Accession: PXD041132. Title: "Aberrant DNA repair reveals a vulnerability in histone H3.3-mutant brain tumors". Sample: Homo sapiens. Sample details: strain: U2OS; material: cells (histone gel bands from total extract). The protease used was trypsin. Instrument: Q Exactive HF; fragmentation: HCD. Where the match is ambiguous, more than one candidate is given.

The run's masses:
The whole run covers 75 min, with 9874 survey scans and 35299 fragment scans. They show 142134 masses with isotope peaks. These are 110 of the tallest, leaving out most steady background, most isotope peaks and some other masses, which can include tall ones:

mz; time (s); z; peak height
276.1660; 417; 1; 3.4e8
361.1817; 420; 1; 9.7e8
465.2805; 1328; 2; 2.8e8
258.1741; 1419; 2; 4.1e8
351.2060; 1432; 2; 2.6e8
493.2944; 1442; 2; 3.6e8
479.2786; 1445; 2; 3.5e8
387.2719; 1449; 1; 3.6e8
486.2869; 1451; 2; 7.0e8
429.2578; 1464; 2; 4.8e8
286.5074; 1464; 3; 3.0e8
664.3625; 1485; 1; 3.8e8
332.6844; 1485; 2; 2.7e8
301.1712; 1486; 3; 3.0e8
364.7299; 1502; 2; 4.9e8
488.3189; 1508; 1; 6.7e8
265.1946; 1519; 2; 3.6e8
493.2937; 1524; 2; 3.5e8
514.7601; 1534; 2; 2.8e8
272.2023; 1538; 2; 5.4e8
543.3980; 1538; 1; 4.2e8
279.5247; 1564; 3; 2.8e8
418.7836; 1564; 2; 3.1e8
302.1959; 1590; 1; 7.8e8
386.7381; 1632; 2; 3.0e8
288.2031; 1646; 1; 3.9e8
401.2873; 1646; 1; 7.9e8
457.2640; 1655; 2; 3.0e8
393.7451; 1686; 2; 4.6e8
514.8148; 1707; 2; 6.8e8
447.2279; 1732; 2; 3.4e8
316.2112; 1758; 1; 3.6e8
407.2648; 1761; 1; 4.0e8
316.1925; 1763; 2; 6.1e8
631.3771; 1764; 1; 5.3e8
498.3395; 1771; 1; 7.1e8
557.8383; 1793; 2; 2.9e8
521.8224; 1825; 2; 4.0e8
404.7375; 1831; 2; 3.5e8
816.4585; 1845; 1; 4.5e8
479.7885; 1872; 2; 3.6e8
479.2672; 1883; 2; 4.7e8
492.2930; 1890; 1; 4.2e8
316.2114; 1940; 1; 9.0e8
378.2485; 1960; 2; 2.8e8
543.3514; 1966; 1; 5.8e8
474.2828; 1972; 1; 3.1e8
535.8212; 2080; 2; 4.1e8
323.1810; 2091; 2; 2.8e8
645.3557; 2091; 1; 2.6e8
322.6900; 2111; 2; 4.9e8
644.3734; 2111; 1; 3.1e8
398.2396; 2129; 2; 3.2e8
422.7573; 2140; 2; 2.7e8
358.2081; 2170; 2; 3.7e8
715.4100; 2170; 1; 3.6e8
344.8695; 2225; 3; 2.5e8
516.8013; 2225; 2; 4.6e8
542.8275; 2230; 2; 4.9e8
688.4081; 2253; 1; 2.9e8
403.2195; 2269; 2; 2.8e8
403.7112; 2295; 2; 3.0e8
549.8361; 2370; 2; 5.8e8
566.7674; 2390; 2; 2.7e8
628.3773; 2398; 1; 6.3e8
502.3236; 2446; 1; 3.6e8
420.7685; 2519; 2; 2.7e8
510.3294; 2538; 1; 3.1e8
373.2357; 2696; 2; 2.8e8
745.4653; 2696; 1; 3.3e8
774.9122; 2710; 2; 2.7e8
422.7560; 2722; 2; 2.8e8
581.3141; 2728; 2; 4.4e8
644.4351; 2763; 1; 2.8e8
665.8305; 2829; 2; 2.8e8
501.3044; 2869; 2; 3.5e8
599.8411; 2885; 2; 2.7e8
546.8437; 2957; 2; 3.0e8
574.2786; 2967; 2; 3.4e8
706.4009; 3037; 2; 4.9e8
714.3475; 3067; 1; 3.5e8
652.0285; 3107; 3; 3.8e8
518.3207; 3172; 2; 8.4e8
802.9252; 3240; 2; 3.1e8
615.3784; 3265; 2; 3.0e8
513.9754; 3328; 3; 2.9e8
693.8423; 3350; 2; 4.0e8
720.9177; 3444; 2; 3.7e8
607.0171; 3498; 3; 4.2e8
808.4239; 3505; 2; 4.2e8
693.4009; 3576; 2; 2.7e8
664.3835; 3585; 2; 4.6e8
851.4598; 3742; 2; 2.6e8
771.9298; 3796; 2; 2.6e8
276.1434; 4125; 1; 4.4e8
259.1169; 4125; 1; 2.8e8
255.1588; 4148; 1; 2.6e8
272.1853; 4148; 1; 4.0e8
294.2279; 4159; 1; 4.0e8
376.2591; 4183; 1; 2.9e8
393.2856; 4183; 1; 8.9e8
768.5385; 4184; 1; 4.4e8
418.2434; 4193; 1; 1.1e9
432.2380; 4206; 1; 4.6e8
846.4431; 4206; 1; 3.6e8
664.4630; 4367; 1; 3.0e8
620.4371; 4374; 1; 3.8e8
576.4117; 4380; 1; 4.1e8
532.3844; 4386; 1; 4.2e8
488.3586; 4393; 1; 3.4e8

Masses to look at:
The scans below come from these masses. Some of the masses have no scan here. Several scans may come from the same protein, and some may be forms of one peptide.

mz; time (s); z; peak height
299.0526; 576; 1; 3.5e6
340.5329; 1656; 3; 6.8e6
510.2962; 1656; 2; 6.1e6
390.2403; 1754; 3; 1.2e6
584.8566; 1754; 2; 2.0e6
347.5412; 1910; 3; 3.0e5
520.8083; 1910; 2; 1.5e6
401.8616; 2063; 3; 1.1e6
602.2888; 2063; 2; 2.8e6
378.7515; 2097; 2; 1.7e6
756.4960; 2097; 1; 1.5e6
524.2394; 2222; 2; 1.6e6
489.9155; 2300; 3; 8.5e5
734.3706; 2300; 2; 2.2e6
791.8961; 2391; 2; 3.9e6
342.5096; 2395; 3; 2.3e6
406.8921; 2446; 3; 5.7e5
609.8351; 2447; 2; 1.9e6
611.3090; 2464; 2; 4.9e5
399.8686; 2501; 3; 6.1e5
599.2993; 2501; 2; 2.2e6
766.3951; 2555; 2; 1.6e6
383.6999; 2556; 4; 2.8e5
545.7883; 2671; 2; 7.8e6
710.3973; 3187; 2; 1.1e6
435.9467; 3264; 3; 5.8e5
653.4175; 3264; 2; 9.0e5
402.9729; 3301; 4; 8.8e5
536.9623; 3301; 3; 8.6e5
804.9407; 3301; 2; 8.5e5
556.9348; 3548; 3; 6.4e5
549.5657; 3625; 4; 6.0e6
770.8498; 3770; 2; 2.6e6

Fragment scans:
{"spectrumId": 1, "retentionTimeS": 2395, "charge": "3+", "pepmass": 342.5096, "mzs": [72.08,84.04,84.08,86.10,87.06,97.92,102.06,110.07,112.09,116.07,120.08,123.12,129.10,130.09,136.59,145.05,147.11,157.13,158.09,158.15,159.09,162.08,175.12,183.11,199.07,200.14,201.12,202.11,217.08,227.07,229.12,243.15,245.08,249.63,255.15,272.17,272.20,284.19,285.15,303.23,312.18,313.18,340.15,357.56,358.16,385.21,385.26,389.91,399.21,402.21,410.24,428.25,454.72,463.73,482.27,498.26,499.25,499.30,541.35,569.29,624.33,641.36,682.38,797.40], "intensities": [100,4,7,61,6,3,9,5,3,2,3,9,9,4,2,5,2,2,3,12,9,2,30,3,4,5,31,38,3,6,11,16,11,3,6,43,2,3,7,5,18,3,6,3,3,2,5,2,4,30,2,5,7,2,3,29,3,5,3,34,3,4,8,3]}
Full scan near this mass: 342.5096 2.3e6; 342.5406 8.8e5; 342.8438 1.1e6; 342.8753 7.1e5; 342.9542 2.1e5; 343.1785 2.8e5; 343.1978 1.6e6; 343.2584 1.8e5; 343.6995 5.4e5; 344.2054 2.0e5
What each peak is: 72.08 -> immonium V | 86.10 -> immonium L/I | 569.29 -> y4+ | 201.12 -> a2+ | 175.12 -> y1+ | 498.26 -> y3+ | 312.18 -> y2+ | 245.08 -> internal-ED | 229.12 -> b2+ | 102.06 -> immonium E | 159.09 -> immonium W | 682.38 -> y5+ | 285.15 -> y4++ | 454.72 -> y7-H2O++ | 340.15 -> internal-EDL-H2O | 227.07 -> internal-ED-H2O | 110.07 -> immonium H | 399.21 -> y6++ | 84.04 -> immonium E-H2O | 358.16 -> internal-EDL | 797.40 -> y6+ | 112.09 -> immonium R-NH3 | 249.63 -> y3++ | 158.09 -> y1-NH3+ | 217.08 -> internal-ED-CO | 463.73 -> y7++
First choice: VEDLAWHR - 0.99

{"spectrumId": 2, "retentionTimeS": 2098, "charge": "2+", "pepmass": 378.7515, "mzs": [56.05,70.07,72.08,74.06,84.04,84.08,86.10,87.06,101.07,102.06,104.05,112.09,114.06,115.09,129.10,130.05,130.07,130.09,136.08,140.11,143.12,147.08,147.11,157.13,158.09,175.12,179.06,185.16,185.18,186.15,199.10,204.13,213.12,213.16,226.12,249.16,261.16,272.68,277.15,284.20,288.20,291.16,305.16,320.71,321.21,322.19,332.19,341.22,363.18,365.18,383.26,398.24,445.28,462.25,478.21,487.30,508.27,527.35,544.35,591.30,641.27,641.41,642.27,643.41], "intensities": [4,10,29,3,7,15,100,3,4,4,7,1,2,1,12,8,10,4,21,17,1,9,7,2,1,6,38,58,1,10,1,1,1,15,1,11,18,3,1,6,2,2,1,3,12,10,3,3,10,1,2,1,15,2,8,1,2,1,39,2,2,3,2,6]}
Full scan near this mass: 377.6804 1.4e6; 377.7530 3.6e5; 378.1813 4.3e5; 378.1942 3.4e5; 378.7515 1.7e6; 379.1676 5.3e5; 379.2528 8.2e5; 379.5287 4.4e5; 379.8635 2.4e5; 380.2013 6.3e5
What each peak is: 86.10 -> immonium L/I | 185.16 -> a2+ | 544.35 -> y5+ | 72.08 -> immonium V | 261.16 -> y3+ | 84.08 -> immonium K-NH3 | 213.16 -> b2+ | 445.28 -> y4+ | 129.10 -> y1-H2O+ | 147.11 -> y1+ | 284.20 -> internal-VK[+56.0262] | 643.41 -> y6+ | 130.09 -> y1-NH3+ | 272.68 -> y5++ | 341.22 -> internal-VK[+56.0262]G | 383.26 -> internal-VVK[+56.0262] | 398.24 -> internal-VK[+56.0262]GG | 204.13 -> y2+
First choice: LVVK[+56.0262]GGK - 0.90

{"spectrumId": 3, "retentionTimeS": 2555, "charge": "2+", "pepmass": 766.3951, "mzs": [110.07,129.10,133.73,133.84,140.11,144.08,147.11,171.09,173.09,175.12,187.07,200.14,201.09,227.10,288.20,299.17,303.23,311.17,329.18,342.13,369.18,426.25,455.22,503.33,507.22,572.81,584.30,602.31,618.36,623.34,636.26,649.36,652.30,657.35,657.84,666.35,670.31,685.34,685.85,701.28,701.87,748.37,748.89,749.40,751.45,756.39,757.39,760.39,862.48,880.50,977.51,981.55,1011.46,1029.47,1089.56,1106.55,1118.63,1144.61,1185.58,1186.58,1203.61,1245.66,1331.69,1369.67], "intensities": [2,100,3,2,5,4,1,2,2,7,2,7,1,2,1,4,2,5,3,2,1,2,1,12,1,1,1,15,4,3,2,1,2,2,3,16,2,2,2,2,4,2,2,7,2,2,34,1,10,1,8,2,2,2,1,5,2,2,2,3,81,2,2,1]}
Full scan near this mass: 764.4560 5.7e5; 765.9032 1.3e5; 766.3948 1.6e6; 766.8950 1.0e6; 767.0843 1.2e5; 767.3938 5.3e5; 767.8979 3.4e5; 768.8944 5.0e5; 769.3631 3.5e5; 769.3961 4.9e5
What each peak is: 1203.61 -> y10+ | 757.39 -> parent-H2O++ | 666.35 -> y11++ | 602.31 -> y10++ | 503.33 -> y4+ | 862.48 -> y7+ | 977.51 -> y8+ | 200.14 -> internal-AK | 749.40 -> y6+ | 175.12 -> y1+ | 1106.55 -> y9+ | 311.17 -> b3-H2O+ | 701.87 -> y12++ | 618.36 -> y5+ | 657.84 -> y11-NH3++ | 329.18 -> b3+ | 1186.58 -> y10-NH3+ | 173.09 -> a2+ | 342.13 -> internal-PED | 657.35 -> y11-H2O++ | 652.30 -> b6-H2O+ | 701.28 -> internal-PEDLMD | 670.31 -> b6+ | 1331.69 -> y11+ | 227.10 -> internal-PE | 201.09 -> b2+ | 288.20 -> y2+ | 455.22 -> internal-PEDL
First choice: EAKPEDLMDSKLR - 0.98

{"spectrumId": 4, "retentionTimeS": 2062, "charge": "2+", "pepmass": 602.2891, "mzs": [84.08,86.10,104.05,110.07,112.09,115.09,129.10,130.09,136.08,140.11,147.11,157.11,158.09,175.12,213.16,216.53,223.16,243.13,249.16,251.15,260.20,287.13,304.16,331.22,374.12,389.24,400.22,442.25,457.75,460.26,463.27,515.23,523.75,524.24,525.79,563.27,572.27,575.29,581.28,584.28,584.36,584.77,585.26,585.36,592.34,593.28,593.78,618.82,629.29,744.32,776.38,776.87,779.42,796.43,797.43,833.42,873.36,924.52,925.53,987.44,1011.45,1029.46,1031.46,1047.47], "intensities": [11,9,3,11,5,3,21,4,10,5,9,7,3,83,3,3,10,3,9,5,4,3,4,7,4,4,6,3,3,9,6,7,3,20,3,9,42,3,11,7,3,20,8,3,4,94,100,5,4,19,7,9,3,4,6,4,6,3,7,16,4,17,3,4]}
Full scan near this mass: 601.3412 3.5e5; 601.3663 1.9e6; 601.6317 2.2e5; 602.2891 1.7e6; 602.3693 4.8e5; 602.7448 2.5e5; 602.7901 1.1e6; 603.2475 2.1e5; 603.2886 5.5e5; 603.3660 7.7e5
What each peak is: 593.78 -> parent-NH3++ | 593.28 -> parent-H2O++ | 175.12 -> y1+ | 744.32 -> b6+ | 1029.46 -> b8+ | 460.26 -> y3+ | 157.11 -> y1-H2O+ | 331.22 -> y2+ | 515.23 -> b8++ | 873.36 -> b7+ | 112.09 -> immonium R-NH3 | 1011.45 -> b8-H2O+ | 374.12 -> b3+ | 629.29 -> b5+ | 158.09 -> y1-NH3+ | 575.29 -> y4+ | 104.05 -> immonium M | 442.25 -> y3-H2O+
First choice: [-17.0265]-QMMVRDERR - 0.95

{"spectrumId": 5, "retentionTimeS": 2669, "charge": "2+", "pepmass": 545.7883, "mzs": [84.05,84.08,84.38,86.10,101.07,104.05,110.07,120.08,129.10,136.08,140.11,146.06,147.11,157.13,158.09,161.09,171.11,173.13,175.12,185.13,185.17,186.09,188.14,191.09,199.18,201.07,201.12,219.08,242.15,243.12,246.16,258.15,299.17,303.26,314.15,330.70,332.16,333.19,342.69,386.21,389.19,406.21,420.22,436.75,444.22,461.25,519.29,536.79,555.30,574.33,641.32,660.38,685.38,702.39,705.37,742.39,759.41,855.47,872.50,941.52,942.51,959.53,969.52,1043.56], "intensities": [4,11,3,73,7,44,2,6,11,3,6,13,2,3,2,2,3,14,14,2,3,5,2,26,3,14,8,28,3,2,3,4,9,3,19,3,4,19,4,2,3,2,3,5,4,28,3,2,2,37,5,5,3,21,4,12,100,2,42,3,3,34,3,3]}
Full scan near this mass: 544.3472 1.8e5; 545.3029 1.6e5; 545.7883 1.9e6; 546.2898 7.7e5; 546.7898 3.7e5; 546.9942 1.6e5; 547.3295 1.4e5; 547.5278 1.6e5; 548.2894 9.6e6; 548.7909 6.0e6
What each peak is: 759.41 -> y7+ | 86.10 -> immonium L/I | 104.05 -> immonium M | 872.50 -> y8+ | 574.33 -> y5+ | 959.53 -> y9+ | 219.08 -> b2+ | 461.25 -> y4+ | 191.09 -> a2+ | 702.39 -> y6+ | 333.19 -> y3+ | 314.15 -> b3-H2O+ | 175.12 -> y1+ | 201.07 -> b2-H2O+ | 173.13 -> internal-SL-CO | 742.39 -> y7-NH3+ | 299.17 -> internal-LGQ | 201.12 -> internal-SL | 101.07 -> immonium Q | 186.09 -> internal-GQ | 436.75 -> y8++ | 84.05 -> immonium Q-NH3 | 342.69 -> y6-H2O++ | 444.22 -> y4-NH3+ | 258.15 -> internal-SLG | 332.16 -> b3+ | 171.11 -> internal-LG | 942.51 -> y9-NH3+ | 389.19 -> b4+ | 246.16 -> y2+ | 941.52 -> y9-H2O+ | 242.15 -> internal-QL | 386.21 -> internal-SLGQ | 855.47 -> y8-NH3+ | 536.79 -> parent-H2O++ | 158.09 -> y1-NH3+
First choice: MSLGQLQSAR - 0.99

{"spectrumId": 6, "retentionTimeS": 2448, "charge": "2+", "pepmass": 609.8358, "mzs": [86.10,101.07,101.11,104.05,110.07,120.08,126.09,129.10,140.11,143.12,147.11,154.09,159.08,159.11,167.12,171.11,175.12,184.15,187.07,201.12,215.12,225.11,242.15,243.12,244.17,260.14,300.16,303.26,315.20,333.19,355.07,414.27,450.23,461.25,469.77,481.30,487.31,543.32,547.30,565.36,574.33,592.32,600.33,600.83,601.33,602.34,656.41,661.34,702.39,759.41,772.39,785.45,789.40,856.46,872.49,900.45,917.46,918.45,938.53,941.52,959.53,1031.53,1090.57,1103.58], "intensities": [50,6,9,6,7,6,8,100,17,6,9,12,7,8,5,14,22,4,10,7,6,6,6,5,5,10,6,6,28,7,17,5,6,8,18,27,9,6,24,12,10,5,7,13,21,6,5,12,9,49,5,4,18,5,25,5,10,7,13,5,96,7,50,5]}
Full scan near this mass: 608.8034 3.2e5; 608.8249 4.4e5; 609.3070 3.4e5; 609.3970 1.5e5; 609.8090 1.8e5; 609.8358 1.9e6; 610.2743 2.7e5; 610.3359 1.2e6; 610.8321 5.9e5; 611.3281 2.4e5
Against scan 5, this peptide measures about 128.09 Da heavier. Recurring here: that scan's y1+, y3+, y4+, y5+, y6+, y7+, y8+ and y9+.
What each peak is: 959.53 -> y9+ | 86.10 -> immonium L/I | 1090.57 -> y10+ | 759.41 -> y7+ | 872.49 -> y8+ | 175.12 -> y1+ | 601.33 -> parent-NH3++ | 171.11 -> internal-LG | 600.83 -> parent-H2O++ | 260.14 -> b2+ | 574.33 -> y5+ | 702.39 -> y6+ | 101.11 -> a1+ | 461.25 -> y4+ | 333.19 -> y3+ | 201.12 -> internal-SL | 159.08 -> internal-SA | 143.12 -> internal-LG-CO | 101.07 -> immonium Q | 242.15 -> internal-QL | 104.05 -> immonium M | 243.12 -> b2-NH3+ | 941.52 -> y9-H2O+
First choice: KMSLGQLQSAR - 0.99

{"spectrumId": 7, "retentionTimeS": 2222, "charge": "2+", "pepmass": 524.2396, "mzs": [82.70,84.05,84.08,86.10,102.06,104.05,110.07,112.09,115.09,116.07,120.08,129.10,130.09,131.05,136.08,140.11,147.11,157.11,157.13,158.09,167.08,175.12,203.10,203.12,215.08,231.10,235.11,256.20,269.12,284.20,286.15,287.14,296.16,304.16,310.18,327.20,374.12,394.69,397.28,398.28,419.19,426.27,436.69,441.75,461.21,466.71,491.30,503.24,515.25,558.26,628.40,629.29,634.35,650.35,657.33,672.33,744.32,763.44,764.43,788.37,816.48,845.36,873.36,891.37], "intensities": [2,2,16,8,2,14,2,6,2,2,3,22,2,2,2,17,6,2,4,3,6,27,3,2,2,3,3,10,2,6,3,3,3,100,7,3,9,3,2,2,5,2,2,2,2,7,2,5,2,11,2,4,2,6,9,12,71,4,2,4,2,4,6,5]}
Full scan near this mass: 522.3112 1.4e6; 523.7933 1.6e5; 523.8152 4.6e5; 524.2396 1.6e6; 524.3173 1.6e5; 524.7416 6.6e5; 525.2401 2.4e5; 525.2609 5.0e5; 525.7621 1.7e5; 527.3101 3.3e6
Against scan 4, this peptide measures about 156.10 Da lighter. Shared peaks include scan 4's b3+, b5+, b6+, b7+ and y1+. Shifted by that mass: that scan's y3+ to 304.16 (y2+ here), y4+ to 419.19 (y3+ here).
What each peak is: 304.16 -> y2+ | 744.32 -> b6+ | 175.12 -> y1+ | 104.05 -> immonium M | 558.26 -> y4-NH3+ | 657.33 -> y5-NH3+ | 374.12 -> b3+ | 112.09 -> immonium R-NH3 | 873.36 -> b7+ | 419.19 -> y3+ | 845.36 -> a7+ | 629.29 -> b5+ | 788.37 -> y6-NH3+ | 287.14 -> y2-NH3+ | 158.09 -> y1-NH3+ | 394.69 -> y6-NH3++ | 286.15 -> y2-H2O+ | 102.06 -> immonium E | 157.11 -> y1-H2O+ | 84.05 -> a1+ | 215.08 -> a2+
First choice: [-17.0265]-QMMVRDER - 0.95

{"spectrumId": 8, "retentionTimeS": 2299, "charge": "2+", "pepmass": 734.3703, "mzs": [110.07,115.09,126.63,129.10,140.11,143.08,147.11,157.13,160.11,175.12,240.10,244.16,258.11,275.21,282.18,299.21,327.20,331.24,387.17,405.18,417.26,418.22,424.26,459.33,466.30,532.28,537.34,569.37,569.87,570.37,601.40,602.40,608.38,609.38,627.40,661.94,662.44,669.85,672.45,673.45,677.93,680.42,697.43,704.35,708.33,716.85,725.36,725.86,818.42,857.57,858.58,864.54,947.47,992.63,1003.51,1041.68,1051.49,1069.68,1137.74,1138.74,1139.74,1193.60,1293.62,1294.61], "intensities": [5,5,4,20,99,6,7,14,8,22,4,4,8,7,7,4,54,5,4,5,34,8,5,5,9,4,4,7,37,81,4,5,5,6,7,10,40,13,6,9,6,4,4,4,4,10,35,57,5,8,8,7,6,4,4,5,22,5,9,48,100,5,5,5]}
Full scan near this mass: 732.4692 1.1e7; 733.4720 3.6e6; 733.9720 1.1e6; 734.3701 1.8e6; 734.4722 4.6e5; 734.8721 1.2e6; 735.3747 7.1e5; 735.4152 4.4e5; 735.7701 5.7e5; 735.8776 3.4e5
What each peak is: 725.86 -> parent-NH3++ | 725.36 -> parent-H2O++ | 417.26 -> y3+ | 175.12 -> y1+ | 1051.49 -> b8+ | 669.85 -> y10++ | 258.11 -> b2+ | 947.47 -> y7-NH3+ | 1294.61 -> b10+ M+1 | 818.42 -> y6-NH3+ | 1293.62 -> b10+ | 1193.60 -> y9-NH3+ | 405.18 -> b3+ | 532.28 -> y4+ | 240.10 -> b2-H2O+ | 387.17 -> b3-H2O+
First choice: EQFVEFRDKNR - 0.99

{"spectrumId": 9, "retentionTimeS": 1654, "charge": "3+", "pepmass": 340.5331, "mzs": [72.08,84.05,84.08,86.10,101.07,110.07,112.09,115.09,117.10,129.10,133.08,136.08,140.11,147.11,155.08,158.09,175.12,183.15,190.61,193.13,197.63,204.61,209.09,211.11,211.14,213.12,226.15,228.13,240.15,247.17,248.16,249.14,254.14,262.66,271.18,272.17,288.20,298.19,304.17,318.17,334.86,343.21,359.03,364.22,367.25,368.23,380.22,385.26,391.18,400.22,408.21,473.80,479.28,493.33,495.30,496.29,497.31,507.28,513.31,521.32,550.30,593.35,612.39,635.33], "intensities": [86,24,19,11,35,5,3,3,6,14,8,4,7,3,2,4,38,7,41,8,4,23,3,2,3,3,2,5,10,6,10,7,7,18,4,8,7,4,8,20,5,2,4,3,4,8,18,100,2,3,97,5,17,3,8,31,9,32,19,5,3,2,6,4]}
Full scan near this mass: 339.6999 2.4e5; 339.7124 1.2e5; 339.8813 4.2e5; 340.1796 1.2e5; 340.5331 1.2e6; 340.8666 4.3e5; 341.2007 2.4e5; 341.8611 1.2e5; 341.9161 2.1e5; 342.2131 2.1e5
What each peak is: 385.26 -> y3+ | 408.21 -> b4+ | 72.08 -> immonium V | 175.12 -> y1+ | 101.07 -> immonium Q | 507.28 -> b5+ | 496.29 -> y4-NH3+ | 84.05 -> immonium Q-NH3 | 204.61 -> b4++ | 318.17 -> b6++ | 513.31 -> y4+ | 380.22 -> a4+ | 479.28 -> a5+ | 86.10 -> immonium L/I | 193.13 -> y3++ | 495.30 -> y4-H2O+ | 368.23 -> y3-NH3+ | 254.14 -> b5++ | 288.20 -> y2+ | 183.15 -> internal-PI-CO | 612.39 -> y5+ | 334.86 -> parent-NH3+++ | 110.07 -> immonium H | 228.13 -> internal-VQ | 635.33 -> b6+ | 158.09 -> y1-NH3+ | 271.18 -> y2-NH3+ | 367.25 -> y3-H2O+ | 298.19 -> y5-NH3++ | 211.14 -> internal-PI | 112.09 -> immonium R-NH3 | 391.18 -> b4-NH3+
First choice: GRGHVQPIR - 0.99

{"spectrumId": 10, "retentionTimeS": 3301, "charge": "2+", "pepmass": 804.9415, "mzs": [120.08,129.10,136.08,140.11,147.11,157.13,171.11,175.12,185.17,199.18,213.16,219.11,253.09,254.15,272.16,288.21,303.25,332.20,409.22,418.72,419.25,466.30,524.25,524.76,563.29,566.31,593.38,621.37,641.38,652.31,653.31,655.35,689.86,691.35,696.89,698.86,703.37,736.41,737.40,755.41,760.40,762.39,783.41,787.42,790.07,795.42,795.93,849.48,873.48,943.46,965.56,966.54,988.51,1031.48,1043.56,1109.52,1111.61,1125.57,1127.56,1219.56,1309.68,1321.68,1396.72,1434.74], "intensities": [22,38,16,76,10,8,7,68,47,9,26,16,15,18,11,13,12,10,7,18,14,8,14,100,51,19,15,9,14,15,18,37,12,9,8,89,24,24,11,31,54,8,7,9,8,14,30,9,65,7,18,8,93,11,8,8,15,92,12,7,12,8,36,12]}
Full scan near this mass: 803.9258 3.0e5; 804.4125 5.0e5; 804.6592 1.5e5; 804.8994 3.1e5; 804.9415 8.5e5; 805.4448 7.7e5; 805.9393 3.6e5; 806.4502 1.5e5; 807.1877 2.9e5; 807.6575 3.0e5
What each peak is: 988.51 -> y8+ | 1125.57 -> y9+ | 698.86 -> y11++ | 175.12 -> y1+ | 873.48 -> y7+ | 760.40 -> y6+ | 563.29 -> y9++ | 185.17 -> a2+ | 655.35 -> y10++ | 1396.72 -> y11+ | 755.41 -> y12++ | 795.93 -> parent-H2O++ | 213.16 -> b2+ | 736.41 -> b6+ | 703.37 -> y5+ | 120.08 -> immonium F | 566.31 -> y4+ | 254.15 -> internal-SK[+56.0262]-H2O | 593.38 -> a5+ | 253.09 -> internal-HD | 419.25 -> y3+ | 524.25 -> internal-SK[+56.0262]HD | 288.21 -> y2+ | 1309.68 -> y10+ | 689.86 -> y11-H2O++ | 272.16 -> internal-SK[+56.0262] | 621.37 -> b5+ | 849.48 -> b7+ | 1043.56 -> b9+ | 466.30 -> b4-H2O+ | 1321.68 -> b11+ | 409.22 -> internal-SK[+56.0262]H | 171.11 -> internal-LG
First choice: VISK[+56.0262]HDLGHFMLR - 0.90

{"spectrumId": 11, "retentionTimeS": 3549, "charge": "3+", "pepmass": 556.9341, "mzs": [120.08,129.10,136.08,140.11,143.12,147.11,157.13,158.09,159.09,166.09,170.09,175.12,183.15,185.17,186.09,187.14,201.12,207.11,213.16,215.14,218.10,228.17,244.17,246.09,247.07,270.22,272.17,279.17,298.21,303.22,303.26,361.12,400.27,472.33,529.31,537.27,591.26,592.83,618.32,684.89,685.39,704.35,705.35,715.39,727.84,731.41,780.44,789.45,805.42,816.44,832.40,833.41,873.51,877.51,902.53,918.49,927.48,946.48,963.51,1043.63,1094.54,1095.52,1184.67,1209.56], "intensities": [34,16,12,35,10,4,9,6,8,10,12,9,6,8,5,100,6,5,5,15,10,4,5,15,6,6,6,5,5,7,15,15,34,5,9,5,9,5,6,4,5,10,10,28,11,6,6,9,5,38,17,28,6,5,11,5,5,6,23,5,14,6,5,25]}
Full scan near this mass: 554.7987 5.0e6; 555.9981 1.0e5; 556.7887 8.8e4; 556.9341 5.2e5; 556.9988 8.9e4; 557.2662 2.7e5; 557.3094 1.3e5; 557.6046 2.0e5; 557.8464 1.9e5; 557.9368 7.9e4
What each peak is: 187.14 -> a2+ | 816.44 -> y6+ | 120.08 -> immonium F | 400.27 -> y3+ | 715.39 -> y5+ | 1209.56 -> y9+ | 963.51 -> y7+ | 129.10 -> y1-H2O+ | 215.14 -> b2+ | 361.12 -> internal-NMD | 246.09 -> internal-NM | 1094.54 -> y8+ | 727.84 -> y11++ | 218.10 -> internal-NM-CO | 529.31 -> y4+ | 159.09 -> immonium W | 303.22 -> y2+ | 247.07 -> internal-MD | 946.48 -> y7-NH3+ | 147.11 -> y1+
First choice: TLNMDMFTWEPRK - 0.99

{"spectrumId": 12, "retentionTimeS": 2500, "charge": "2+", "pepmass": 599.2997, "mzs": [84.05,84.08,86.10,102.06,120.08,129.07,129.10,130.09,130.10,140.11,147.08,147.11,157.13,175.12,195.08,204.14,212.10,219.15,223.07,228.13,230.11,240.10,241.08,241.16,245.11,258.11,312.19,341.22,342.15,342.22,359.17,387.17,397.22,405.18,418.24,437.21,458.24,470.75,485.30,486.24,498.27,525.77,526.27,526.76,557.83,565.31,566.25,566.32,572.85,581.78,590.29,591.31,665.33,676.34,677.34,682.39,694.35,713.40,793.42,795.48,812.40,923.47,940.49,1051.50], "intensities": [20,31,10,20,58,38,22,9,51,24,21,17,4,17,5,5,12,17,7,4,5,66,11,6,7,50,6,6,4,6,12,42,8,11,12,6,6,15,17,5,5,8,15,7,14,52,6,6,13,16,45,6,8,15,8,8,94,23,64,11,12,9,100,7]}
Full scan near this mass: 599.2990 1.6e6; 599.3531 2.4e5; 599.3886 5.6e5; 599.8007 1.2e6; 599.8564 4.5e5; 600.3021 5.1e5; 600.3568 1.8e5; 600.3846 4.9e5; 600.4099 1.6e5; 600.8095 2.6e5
Compared with scan 8, this peptide measures about 270.14 Da lighter. The peaks in common include that scan's b2+, b3+ and b8+. Shifted by that mass: that scan's y3+ to 147.11 (y1+ here).
What each peak is: 940.49 -> y7+ | 694.35 -> y5+ | 240.10 -> b2-H2O+ | 793.42 -> y6+ | 120.08 -> immonium F | 565.31 -> y4+ | 258.11 -> b2+ | 590.29 -> parent-H2O++ | 387.17 -> b3-H2O+ | 84.08 -> immonium K-NH3 | 129.10 -> y1-H2O+ | 84.05 -> immonium E-H2O | 102.06 -> a1+ | 147.11 -> y1+ | 526.27 -> y8-NH3++ | 470.75 -> y7++ | 676.34 -> y5-H2O+ | 418.24 -> y3+ | 241.08 -> b2-NH3+ | 405.18 -> b3+ | 130.09 -> y1-NH3+ | 923.47 -> y7-NH3+ | 525.77 -> y8-H2O++ | 397.22 -> y6++ | 245.11 -> y2-NH3+ | 1051.50 -> b8+ | 486.24 -> b4-H2O+ | 230.11 -> a2+
First choice: EQFVEFRDK - 0.99

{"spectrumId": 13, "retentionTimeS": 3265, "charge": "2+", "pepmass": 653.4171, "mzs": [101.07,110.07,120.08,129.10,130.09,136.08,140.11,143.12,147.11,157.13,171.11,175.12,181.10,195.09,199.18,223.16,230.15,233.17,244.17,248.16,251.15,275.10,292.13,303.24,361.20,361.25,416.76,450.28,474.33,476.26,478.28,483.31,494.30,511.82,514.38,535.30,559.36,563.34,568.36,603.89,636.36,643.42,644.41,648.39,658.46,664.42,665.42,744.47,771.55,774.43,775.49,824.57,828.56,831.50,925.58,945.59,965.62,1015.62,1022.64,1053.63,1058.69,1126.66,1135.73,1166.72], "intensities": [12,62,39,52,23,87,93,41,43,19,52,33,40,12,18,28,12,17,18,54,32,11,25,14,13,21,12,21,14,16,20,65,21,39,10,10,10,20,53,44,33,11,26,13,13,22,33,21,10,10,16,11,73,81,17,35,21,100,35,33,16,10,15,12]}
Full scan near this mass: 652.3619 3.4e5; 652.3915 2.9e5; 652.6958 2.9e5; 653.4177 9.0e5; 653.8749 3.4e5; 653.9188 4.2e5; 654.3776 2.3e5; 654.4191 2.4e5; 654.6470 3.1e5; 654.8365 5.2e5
What each peak is: 828.56 -> y7+ | 483.31 -> y8++ | 110.07 -> immonium H | 248.16 -> y2+ | 568.36 -> y10++ | 129.10 -> y1-H2O+ | 171.11 -> b2+ | 603.89 -> y11++ | 147.11 -> y1+ | 143.12 -> a2+ | 511.82 -> y9++ | 1022.64 -> y9+ | 945.59 -> b9+ | 644.41 -> parent-H2O++ | 130.09 -> y1-NH3+ | 965.62 -> y8+ | 361.25 -> y3+ | 450.28 -> a5+ | 478.28 -> b5+ | 1058.69 -> b10+ | 1135.73 -> y10+ | 474.33 -> y4+ | 648.39 -> b7+ | 658.46 -> y5+ | 195.09 -> internal-GH | 230.15 -> y2-H2O+ | 416.76 -> b8++ | 771.55 -> y6+ | 559.36 -> y10-H2O++ | 535.30 -> b6+
First choice: VALGHGLK[+56.0262]LLTK - 0.90

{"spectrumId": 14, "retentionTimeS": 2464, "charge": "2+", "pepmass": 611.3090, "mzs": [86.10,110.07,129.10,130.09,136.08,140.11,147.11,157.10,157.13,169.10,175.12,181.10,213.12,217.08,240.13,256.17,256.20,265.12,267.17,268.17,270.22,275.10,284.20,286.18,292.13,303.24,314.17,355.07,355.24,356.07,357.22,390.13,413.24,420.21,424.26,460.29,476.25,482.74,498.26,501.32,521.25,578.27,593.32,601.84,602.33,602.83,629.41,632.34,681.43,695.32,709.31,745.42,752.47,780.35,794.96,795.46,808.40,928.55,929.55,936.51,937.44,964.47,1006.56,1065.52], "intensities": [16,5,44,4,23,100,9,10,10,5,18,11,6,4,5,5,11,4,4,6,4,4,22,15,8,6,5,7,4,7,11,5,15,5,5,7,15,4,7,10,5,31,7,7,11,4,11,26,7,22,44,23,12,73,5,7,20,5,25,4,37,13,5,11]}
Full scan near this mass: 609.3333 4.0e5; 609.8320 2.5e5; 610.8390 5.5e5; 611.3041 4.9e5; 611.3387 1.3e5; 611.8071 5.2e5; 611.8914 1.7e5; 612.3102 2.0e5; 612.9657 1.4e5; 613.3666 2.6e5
What each peak is: 780.35 -> y7+ | 129.10 -> a2+ | 709.31 -> y6+ | 578.27 -> y5+ | 175.12 -> y1+ | 964.47 -> y8+ | 1065.52 -> y9+ | 357.22 -> internal-TK[+56.0262]A | 157.10 -> b2+ | 521.25 -> y4+ | 420.21 -> y3+ | 424.26 -> b4-H2O+ | 240.13 -> b3-H2O+ | 482.74 -> y8++
First choice: GVTK[+56.0262]AMGTMNR - 0.90

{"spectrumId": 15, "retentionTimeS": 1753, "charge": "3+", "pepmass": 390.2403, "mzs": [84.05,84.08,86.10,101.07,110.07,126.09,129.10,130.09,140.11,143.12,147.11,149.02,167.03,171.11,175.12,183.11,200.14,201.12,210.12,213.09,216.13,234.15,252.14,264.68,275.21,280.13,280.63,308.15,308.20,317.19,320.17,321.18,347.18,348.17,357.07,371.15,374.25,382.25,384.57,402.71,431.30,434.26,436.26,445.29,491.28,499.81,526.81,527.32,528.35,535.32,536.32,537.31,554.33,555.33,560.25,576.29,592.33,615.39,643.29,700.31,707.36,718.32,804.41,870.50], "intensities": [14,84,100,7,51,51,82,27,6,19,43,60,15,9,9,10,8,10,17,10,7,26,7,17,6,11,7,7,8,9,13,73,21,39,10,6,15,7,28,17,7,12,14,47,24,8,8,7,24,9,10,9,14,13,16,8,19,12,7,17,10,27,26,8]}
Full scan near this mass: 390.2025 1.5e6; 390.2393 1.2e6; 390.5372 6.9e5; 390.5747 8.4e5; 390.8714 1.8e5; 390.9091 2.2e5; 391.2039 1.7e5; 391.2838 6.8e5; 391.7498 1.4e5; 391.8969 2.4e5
What each peak is: 86.10 -> immonium L/I | 84.08 -> immonium K-NH3 | 129.10 -> y1-H2O+ | 147.11 -> y1+ | 130.09 -> y1-NH3+ | 528.35 -> y5+ | 491.28 -> y9-NH3++ | 143.12 -> a2+ | 264.68 -> y5++ | 535.32 -> y10++ | 171.11 -> b2+ | 870.50 -> y8+ | 499.81 -> y9++ | 526.81 -> y10-NH3++ | 527.32 -> b5+ | 382.25 -> internal-PGVK | 431.30 -> y4+ | 275.21 -> y2+
First choice: VAKDLNPGVKK - 0.99
Further peaks fit a co-eluting peptide: QVHPDTGISSK, charge 3, m/z 390.20; its peaks: 234.15 -> y2+ | 321.18 -> y3+ | 434.26 -> y4+ | 592.33 -> y6+ | 804.41 -> y8+

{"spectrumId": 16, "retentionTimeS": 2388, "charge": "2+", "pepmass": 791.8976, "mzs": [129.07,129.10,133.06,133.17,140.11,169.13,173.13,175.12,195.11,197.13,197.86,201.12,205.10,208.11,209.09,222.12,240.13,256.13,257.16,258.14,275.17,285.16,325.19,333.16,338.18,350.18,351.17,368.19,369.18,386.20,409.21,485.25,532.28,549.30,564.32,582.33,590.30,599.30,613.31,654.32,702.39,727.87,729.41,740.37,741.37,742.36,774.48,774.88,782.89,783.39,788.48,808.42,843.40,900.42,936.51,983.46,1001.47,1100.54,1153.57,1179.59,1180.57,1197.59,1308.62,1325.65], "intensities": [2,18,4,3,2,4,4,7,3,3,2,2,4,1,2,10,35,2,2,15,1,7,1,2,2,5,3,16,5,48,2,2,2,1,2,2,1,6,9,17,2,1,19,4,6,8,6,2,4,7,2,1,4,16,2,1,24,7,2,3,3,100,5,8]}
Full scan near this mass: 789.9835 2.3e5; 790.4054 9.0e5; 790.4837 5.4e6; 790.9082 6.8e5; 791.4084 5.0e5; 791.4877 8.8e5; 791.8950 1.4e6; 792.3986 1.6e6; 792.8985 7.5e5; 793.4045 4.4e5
What each peak is: 1197.59 -> y11+ | 386.20 -> b3+ | 240.13 -> b2-H2O+ | 1001.47 -> y9+ | 654.32 -> y12-H2O++ | 900.42 -> y8+ | 368.19 -> b3-H2O+ | 258.14 -> b2+ | 613.31 -> y5+ | 1325.65 -> y12+ | 175.12 -> y1+ | 783.39 -> parent-H2O++ M+1 | 1100.54 -> y10+ | 599.30 -> y11++ | 1308.62 -> y12-NH3+ | 369.18 -> b3-NH3+ | 169.13 -> internal-PV-CO | 843.40 -> y7+ | 782.89 -> parent-H2O++ | 173.13 -> internal-VT-CO | 1180.57 -> y11-NH3+ | 197.13 -> internal-PV | 1179.59 -> y11-H2O+ | 257.16 -> internal-KQ | 564.32 -> b5-H2O+ | 485.25 -> y3+ | 582.33 -> b5+ | 129.07 -> internal-GA | 338.18 -> y2+ | 201.12 -> internal-VT | 983.46 -> y9-H2O+ | 590.30 -> y11-H2O++ | 325.19 -> internal-QPV
First choice: EKQPVTGTEGAFYR - 0.99

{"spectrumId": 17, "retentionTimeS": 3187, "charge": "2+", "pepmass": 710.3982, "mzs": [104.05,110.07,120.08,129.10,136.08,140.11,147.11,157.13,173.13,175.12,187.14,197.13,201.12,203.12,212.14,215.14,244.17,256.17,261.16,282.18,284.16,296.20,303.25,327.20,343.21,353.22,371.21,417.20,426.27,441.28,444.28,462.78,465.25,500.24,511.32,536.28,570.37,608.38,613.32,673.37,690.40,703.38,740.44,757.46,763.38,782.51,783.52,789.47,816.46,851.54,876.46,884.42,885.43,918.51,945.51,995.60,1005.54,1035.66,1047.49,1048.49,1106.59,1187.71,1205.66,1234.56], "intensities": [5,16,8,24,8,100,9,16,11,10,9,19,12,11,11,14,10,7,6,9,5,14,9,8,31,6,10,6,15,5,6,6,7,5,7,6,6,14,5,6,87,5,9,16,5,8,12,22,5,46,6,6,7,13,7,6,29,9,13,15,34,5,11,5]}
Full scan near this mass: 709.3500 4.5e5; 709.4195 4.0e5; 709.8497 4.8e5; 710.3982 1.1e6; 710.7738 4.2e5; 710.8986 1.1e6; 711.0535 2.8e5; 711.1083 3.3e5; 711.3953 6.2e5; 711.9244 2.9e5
What each peak is: 690.40 -> y5+ | 1106.59 -> y9+ | 1005.54 -> y8+ | 789.47 -> y6+ | 197.13 -> b2-H2O+ | 215.14 -> b2+ | 296.20 -> b3-H2O+ | 918.51 -> y7+ | 1205.66 -> y10+ | 175.12 -> y1+ | 187.14 -> a2+ | 120.08 -> immonium F | 417.20 -> internal-VTSE | 673.37 -> y5-NH3+ | 613.32 -> b6-H2O+
First choice: ITVTSEVPFSK[+56.0262]R - 0.90

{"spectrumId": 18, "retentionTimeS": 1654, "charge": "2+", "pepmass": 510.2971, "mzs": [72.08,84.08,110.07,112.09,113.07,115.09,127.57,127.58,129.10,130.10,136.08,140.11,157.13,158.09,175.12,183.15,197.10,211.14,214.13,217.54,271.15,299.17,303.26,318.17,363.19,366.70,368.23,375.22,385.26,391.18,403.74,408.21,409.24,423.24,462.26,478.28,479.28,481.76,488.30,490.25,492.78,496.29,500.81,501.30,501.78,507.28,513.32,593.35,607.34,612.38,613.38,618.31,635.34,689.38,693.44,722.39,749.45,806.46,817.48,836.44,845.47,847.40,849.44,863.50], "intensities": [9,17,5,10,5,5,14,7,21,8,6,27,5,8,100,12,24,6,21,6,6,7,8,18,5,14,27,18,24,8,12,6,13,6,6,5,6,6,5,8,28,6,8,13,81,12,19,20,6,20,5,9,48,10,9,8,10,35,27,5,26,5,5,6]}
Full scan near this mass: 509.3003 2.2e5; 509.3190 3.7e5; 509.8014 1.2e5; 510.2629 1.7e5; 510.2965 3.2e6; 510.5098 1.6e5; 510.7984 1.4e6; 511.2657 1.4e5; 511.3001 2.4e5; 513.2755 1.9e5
Same neutral mass as scan 9, at another charge and at about the same time. The peaks in common include that scan's b4+, b5+, b6+, b6++, y1+, y3+, y4+ and y5+.
What each peak is: 175.12 -> y1+ | 501.78 -> parent-NH3++ | 635.34 -> b6+ | 806.46 -> y7+ | 368.23 -> y3-NH3+ | 817.48 -> a8+ | 845.47 -> b8+ | 385.26 -> y3+ | 197.10 -> b2-NH3+ | 214.13 -> b2+ | 612.38 -> y5+ | 513.32 -> y4+ | 375.22 -> y6++ | 318.17 -> b6++ | 366.70 -> b7++ | 183.15 -> internal-PI-CO | 507.28 -> b5+ | 403.74 -> y7++ | 749.45 -> y6+ | 112.09 -> immonium R-NH3 | 618.31 -> b6-NH3+ | 72.08 -> immonium V | 490.25 -> b5-NH3+ | 158.09 -> y1-NH3+ | 391.18 -> b4-NH3+ | 496.29 -> y4-NH3+ | 423.24 -> b8++ | 211.14 -> internal-PI | 271.15 -> b3+ | 607.34 -> a6+ | 408.21 -> b4+ | 110.07 -> immonium H
First choice: GRGHVQPIR - 0.99

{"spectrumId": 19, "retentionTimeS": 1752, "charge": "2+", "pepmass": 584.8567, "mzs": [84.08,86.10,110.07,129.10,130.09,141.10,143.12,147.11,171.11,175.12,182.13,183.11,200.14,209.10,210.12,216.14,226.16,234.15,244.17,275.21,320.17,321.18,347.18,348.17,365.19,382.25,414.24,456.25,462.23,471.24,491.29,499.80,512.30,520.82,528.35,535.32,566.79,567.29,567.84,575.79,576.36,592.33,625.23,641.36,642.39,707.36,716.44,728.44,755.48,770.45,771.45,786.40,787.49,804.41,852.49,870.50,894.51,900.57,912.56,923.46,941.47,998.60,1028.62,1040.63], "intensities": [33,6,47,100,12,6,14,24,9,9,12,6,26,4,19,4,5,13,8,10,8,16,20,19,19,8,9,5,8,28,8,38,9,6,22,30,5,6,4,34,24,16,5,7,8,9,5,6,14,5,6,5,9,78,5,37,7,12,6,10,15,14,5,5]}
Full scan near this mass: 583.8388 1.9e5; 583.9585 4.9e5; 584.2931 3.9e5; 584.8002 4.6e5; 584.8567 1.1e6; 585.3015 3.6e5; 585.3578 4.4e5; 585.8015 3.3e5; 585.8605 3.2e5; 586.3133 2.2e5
Same neutral mass as scan 15, in a different charge state and at about the same time. Shared peaks include scan 15's b2+, y1+, y2+, y5+, y8+, y9++ and y10++.
What each peak is: 129.10 -> y1-H2O+ | 499.80 -> y9++ | 870.50 -> y8+ | 84.08 -> immonium K-NH3 | 535.32 -> y10++ | 147.11 -> y1+ | 528.35 -> y5+ | 998.60 -> y9+ | 143.12 -> a2+ | 755.48 -> y7+ | 130.09 -> y1-NH3+ | 275.21 -> y2+ | 171.11 -> b2+ | 414.24 -> b4+ | 382.25 -> internal-PGVK | 642.39 -> y6+ | 491.29 -> y9-NH3++ | 894.51 -> b9+ | 641.36 -> b6+ | 86.10 -> immonium L/I | 852.49 -> y8-H2O+
First choice: VAKDLNPGVKK - 0.99
Further peaks fit a co-eluting peptide: QVHPDTGISSK, charge 2, m/z 584.80; its peaks: 234.15 -> y2+ | 321.18 -> y3+ | 365.19 -> b3+ | 592.33 -> y6+ | 707.36 -> y7+ | 804.41 -> y8+ | 941.47 -> y9+

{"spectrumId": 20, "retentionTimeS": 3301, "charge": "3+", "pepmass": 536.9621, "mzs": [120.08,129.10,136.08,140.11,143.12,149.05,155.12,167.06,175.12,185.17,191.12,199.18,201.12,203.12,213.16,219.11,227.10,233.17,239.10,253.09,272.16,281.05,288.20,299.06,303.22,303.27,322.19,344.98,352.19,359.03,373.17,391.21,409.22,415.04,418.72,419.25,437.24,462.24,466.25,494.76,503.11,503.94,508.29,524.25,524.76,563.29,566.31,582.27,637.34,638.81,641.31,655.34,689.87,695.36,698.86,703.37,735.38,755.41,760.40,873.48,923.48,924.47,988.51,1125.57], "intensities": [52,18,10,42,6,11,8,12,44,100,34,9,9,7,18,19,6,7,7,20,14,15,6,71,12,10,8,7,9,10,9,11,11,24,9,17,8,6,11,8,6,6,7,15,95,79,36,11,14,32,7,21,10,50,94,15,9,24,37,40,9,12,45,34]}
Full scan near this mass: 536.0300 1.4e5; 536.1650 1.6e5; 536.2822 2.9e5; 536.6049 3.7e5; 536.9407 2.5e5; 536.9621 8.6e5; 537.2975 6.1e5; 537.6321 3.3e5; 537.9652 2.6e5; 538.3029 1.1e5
Same neutral mass as scan 10, in a different charge state and at about the same time. The peaks in common include scan 10's y6+, y7+, y8+, y9+, y9++, y10++, y11++ and y12++.
What each peak is: 185.17 -> a2+ | 698.86 -> y11++ | 563.29 -> y9++ | 120.08 -> immonium F | 988.51 -> y8+ | 175.12 -> y1+ | 873.48 -> y7+ | 760.40 -> y6+ | 566.31 -> y4+ | 1125.57 -> y9+ | 755.41 -> y12++ | 655.34 -> y10++ | 253.09 -> internal-HD | 213.16 -> b2+ | 419.25 -> y3+ | 524.25 -> internal-SK[+56.0262]HD | 703.37 -> y5+ | 272.16 -> internal-SK[+56.0262] | 466.25 -> y11+++ | 409.22 -> internal-SK[+56.0262]H | 391.21 -> internal-SK[+56.0262]H-H2O | 689.87 -> y11-H2O++ | 201.12 -> internal-IS | 352.19 -> y5++ | 494.76 -> y8++ | 437.24 -> y10+++ | 322.19 -> internal-K[+56.0262]H | 288.20 -> y2+ | 503.94 -> y12+++
First choice: VISK[+56.0262]HDLGHFMLR - 0.90

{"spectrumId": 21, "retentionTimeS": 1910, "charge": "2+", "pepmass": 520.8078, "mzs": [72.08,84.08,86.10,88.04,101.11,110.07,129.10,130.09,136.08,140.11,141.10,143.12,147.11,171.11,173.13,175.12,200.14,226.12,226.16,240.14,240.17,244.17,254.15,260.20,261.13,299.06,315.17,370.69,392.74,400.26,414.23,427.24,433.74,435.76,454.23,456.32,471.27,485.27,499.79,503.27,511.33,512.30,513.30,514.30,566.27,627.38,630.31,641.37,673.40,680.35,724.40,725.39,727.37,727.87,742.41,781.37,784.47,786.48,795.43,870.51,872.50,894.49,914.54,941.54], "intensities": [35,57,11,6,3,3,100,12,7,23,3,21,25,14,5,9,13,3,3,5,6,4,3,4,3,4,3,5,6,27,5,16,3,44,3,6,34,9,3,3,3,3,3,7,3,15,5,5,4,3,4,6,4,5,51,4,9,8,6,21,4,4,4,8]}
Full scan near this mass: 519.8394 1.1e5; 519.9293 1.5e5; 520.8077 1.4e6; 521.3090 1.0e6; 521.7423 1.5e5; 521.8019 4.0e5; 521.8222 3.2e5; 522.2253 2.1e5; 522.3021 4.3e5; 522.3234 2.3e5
Relative to scan 19, this peptide measures about 128.10 Da lighter. Recurring here: scan 19's b2+, b4+, b6+ and y1+. Moved by the same mass: scan 19's y5+ to 400.26 (y4+ here), y6+ to 514.30 (y5+ here), y7+ to 627.38 (y6+ here), y8+ to 742.41 (y7+ here), y9+ to 870.51 (y8+ here).
What each peak is: 129.10 -> y1-H2O+ | 84.08 -> immonium K-NH3 | 742.41 -> y7+ | 435.76 -> y8++ | 72.08 -> immonium V | 471.27 -> y9++ | 400.26 -> y4+ | 147.11 -> y1+ | 143.12 -> a2+ | 870.51 -> y8+ | 427.24 -> y8-NH3++ | 627.38 -> y6+ | 171.11 -> b2+ | 200.14 -> internal-AK | 130.09 -> y1-NH3+ | 86.10 -> immonium L/I | 941.54 -> y9+ | 514.30 -> y5+ | 795.43 -> b8+ | 88.04 -> immonium D | 725.39 -> y7-NH3+ | 414.23 -> b4+ | 641.37 -> b6+ | 724.40 -> y7-H2O+ | 254.15 -> internal-PGV | 101.11 -> immonium K | 315.17 -> internal-AKD
First choice: VAKDLNPGVK - 0.99

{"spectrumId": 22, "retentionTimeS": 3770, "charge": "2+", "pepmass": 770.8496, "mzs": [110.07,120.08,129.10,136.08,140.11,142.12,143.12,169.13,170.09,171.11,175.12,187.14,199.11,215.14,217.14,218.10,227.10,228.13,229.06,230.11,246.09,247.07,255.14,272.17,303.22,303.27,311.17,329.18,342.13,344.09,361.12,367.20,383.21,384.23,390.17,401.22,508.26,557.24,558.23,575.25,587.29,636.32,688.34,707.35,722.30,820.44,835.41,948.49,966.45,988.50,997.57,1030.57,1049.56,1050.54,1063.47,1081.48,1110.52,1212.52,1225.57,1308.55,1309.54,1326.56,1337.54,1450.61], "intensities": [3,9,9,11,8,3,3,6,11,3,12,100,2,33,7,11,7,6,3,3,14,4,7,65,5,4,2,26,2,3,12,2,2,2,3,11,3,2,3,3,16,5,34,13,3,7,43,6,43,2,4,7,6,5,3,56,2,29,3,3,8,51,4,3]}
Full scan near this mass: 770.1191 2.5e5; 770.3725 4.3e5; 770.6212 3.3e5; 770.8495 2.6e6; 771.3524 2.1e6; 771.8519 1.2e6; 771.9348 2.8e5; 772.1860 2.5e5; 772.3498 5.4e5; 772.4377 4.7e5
Against scan 11, this peptide measures about 128.10 Da lighter. Shared peaks include that scan's b2+. Shifted by that mass: scan 11's y2+ to 175.12 (y1+ here), y3+ to 272.17 (y2+ here), y4+ to 401.22 (y3+ here), y5+ to 587.29 (y4+ here), y6+ to 688.34 (y5+ here).
What each peak is: 187.14 -> a2+ | 272.17 -> y2+ | 1081.48 -> y8+ | 1326.56 -> y10+ | 966.45 -> y7+ | 835.41 -> y6+ | 688.34 -> y5+ | 215.14 -> b2+ | 1212.52 -> y9+ | 329.18 -> b3+ | 587.29 -> y4+ | 246.09 -> internal-NM | 361.12 -> internal-NMD | 175.12 -> y1+ | 401.22 -> y3+ | 218.10 -> internal-NM-CO | 120.08 -> immonium F | 1309.54 -> y10-NH3+ | 255.14 -> y2-NH3+ | 227.10 -> internal-EP | 228.13 -> internal-LN | 247.07 -> internal-MD | 558.23 -> b5-NH3+ | 1063.47 -> y8-H2O+ | 1308.55 -> y10-H2O+ | 575.25 -> b5+ | 311.17 -> b3-H2O+ | 383.21 -> y3-H2O+ | 199.11 -> internal-EP-CO | 557.24 -> b5-H2O+
First choice: TLNMDMFTWEPR - 0.99

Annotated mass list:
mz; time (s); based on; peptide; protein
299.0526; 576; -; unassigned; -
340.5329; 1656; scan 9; GRGHVQPIR; RPS26 (or a close relative)
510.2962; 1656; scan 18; GRGHVQPIR; RPS26 (or a close relative)
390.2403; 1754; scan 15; VAKDLNPGVKK; LMCD1
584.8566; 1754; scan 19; VAKDLNPGVKK; LMCD1
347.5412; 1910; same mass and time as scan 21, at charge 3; VAKDLNPGVK; LMCD1
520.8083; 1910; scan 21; VAKDLNPGVK; LMCD1
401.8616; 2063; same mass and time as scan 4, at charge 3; [-17.0265]-QMMVRDERR; CALU
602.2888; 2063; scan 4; [-17.0265]-QMMVRDERR; CALU
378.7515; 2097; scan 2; LVVK[+56.0262]GGK; RPL22
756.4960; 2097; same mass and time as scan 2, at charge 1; LVVK[+56.0262]GGK; RPL22
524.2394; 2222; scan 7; [-17.0265]-QMMVRDER; CALU
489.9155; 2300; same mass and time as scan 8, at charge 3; EQFVEFRDKNR; CALU
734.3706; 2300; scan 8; EQFVEFRDKNR; CALU
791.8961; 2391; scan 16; EKQPVTGTEGAFYR; LMCD1
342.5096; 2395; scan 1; VEDLAWHR; LMCD1
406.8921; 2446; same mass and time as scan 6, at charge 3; KMSLGQLQSAR; LMCD1
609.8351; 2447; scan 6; KMSLGQLQSAR; LMCD1
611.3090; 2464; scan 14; GVTK[+56.0262]AMGTMNR; CHMP2A
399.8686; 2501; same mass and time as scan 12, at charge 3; EQFVEFRDK; CALU
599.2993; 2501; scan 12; EQFVEFRDK; CALU
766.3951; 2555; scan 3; EAKPEDLMDSKLR; VAPB
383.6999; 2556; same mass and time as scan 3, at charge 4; EAKPEDLMDSKLR; VAPB
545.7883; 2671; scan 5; MSLGQLQSAR; LMCD1
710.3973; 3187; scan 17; ITVTSEVPFSK[+56.0262]R; RPL22
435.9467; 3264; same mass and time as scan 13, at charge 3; VALGHGLK[+56.0262]LLTK; SSRP1
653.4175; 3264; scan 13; VALGHGLK[+56.0262]LLTK; SSRP1
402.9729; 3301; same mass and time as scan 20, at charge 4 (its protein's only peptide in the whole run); VISK[+56.0262]HDLGHFMLR; BLVRB (rests on one peptide)
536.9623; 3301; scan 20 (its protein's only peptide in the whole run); VISK[+56.0262]HDLGHFMLR; BLVRB (rests on one peptide)
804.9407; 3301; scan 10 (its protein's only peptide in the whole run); VISK[+56.0262]HDLGHFMLR; BLVRB (rests on one peptide)
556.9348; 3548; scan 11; TLNMDMFTWEPRK; EDIL3
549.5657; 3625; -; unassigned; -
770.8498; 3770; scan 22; TLNMDMFTWEPR; EDIL3

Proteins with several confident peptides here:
- Scans 1, 5, 6, 15, 16, 19 and 21: 6 peptides of LIM and cysteine-rich domains protein 1 (LMCD1, Q9NZU5). These scans cover residues 4-24, 140-153 and 323-330 of its 365 residues.
- Scans 2 and 17: 2 peptides of Large ribosomal subunit protein eL22 (RPL22, P35268). These scans cover residues 7-13 and 70-81 of its 128 residues.
- Scans 4, 7, 8 and 12: 4 peptides of Calumenin (CALU, O43852). These scans cover residues 151-159 and 235-245 of its 315 residues.
- Scans 11 and 22: 2 peptides of EGF-like repeat and discoidin I-like domain-containing protein 3 (EDIL3, O43854). These scans cover residues 343-355 of its 480 residues.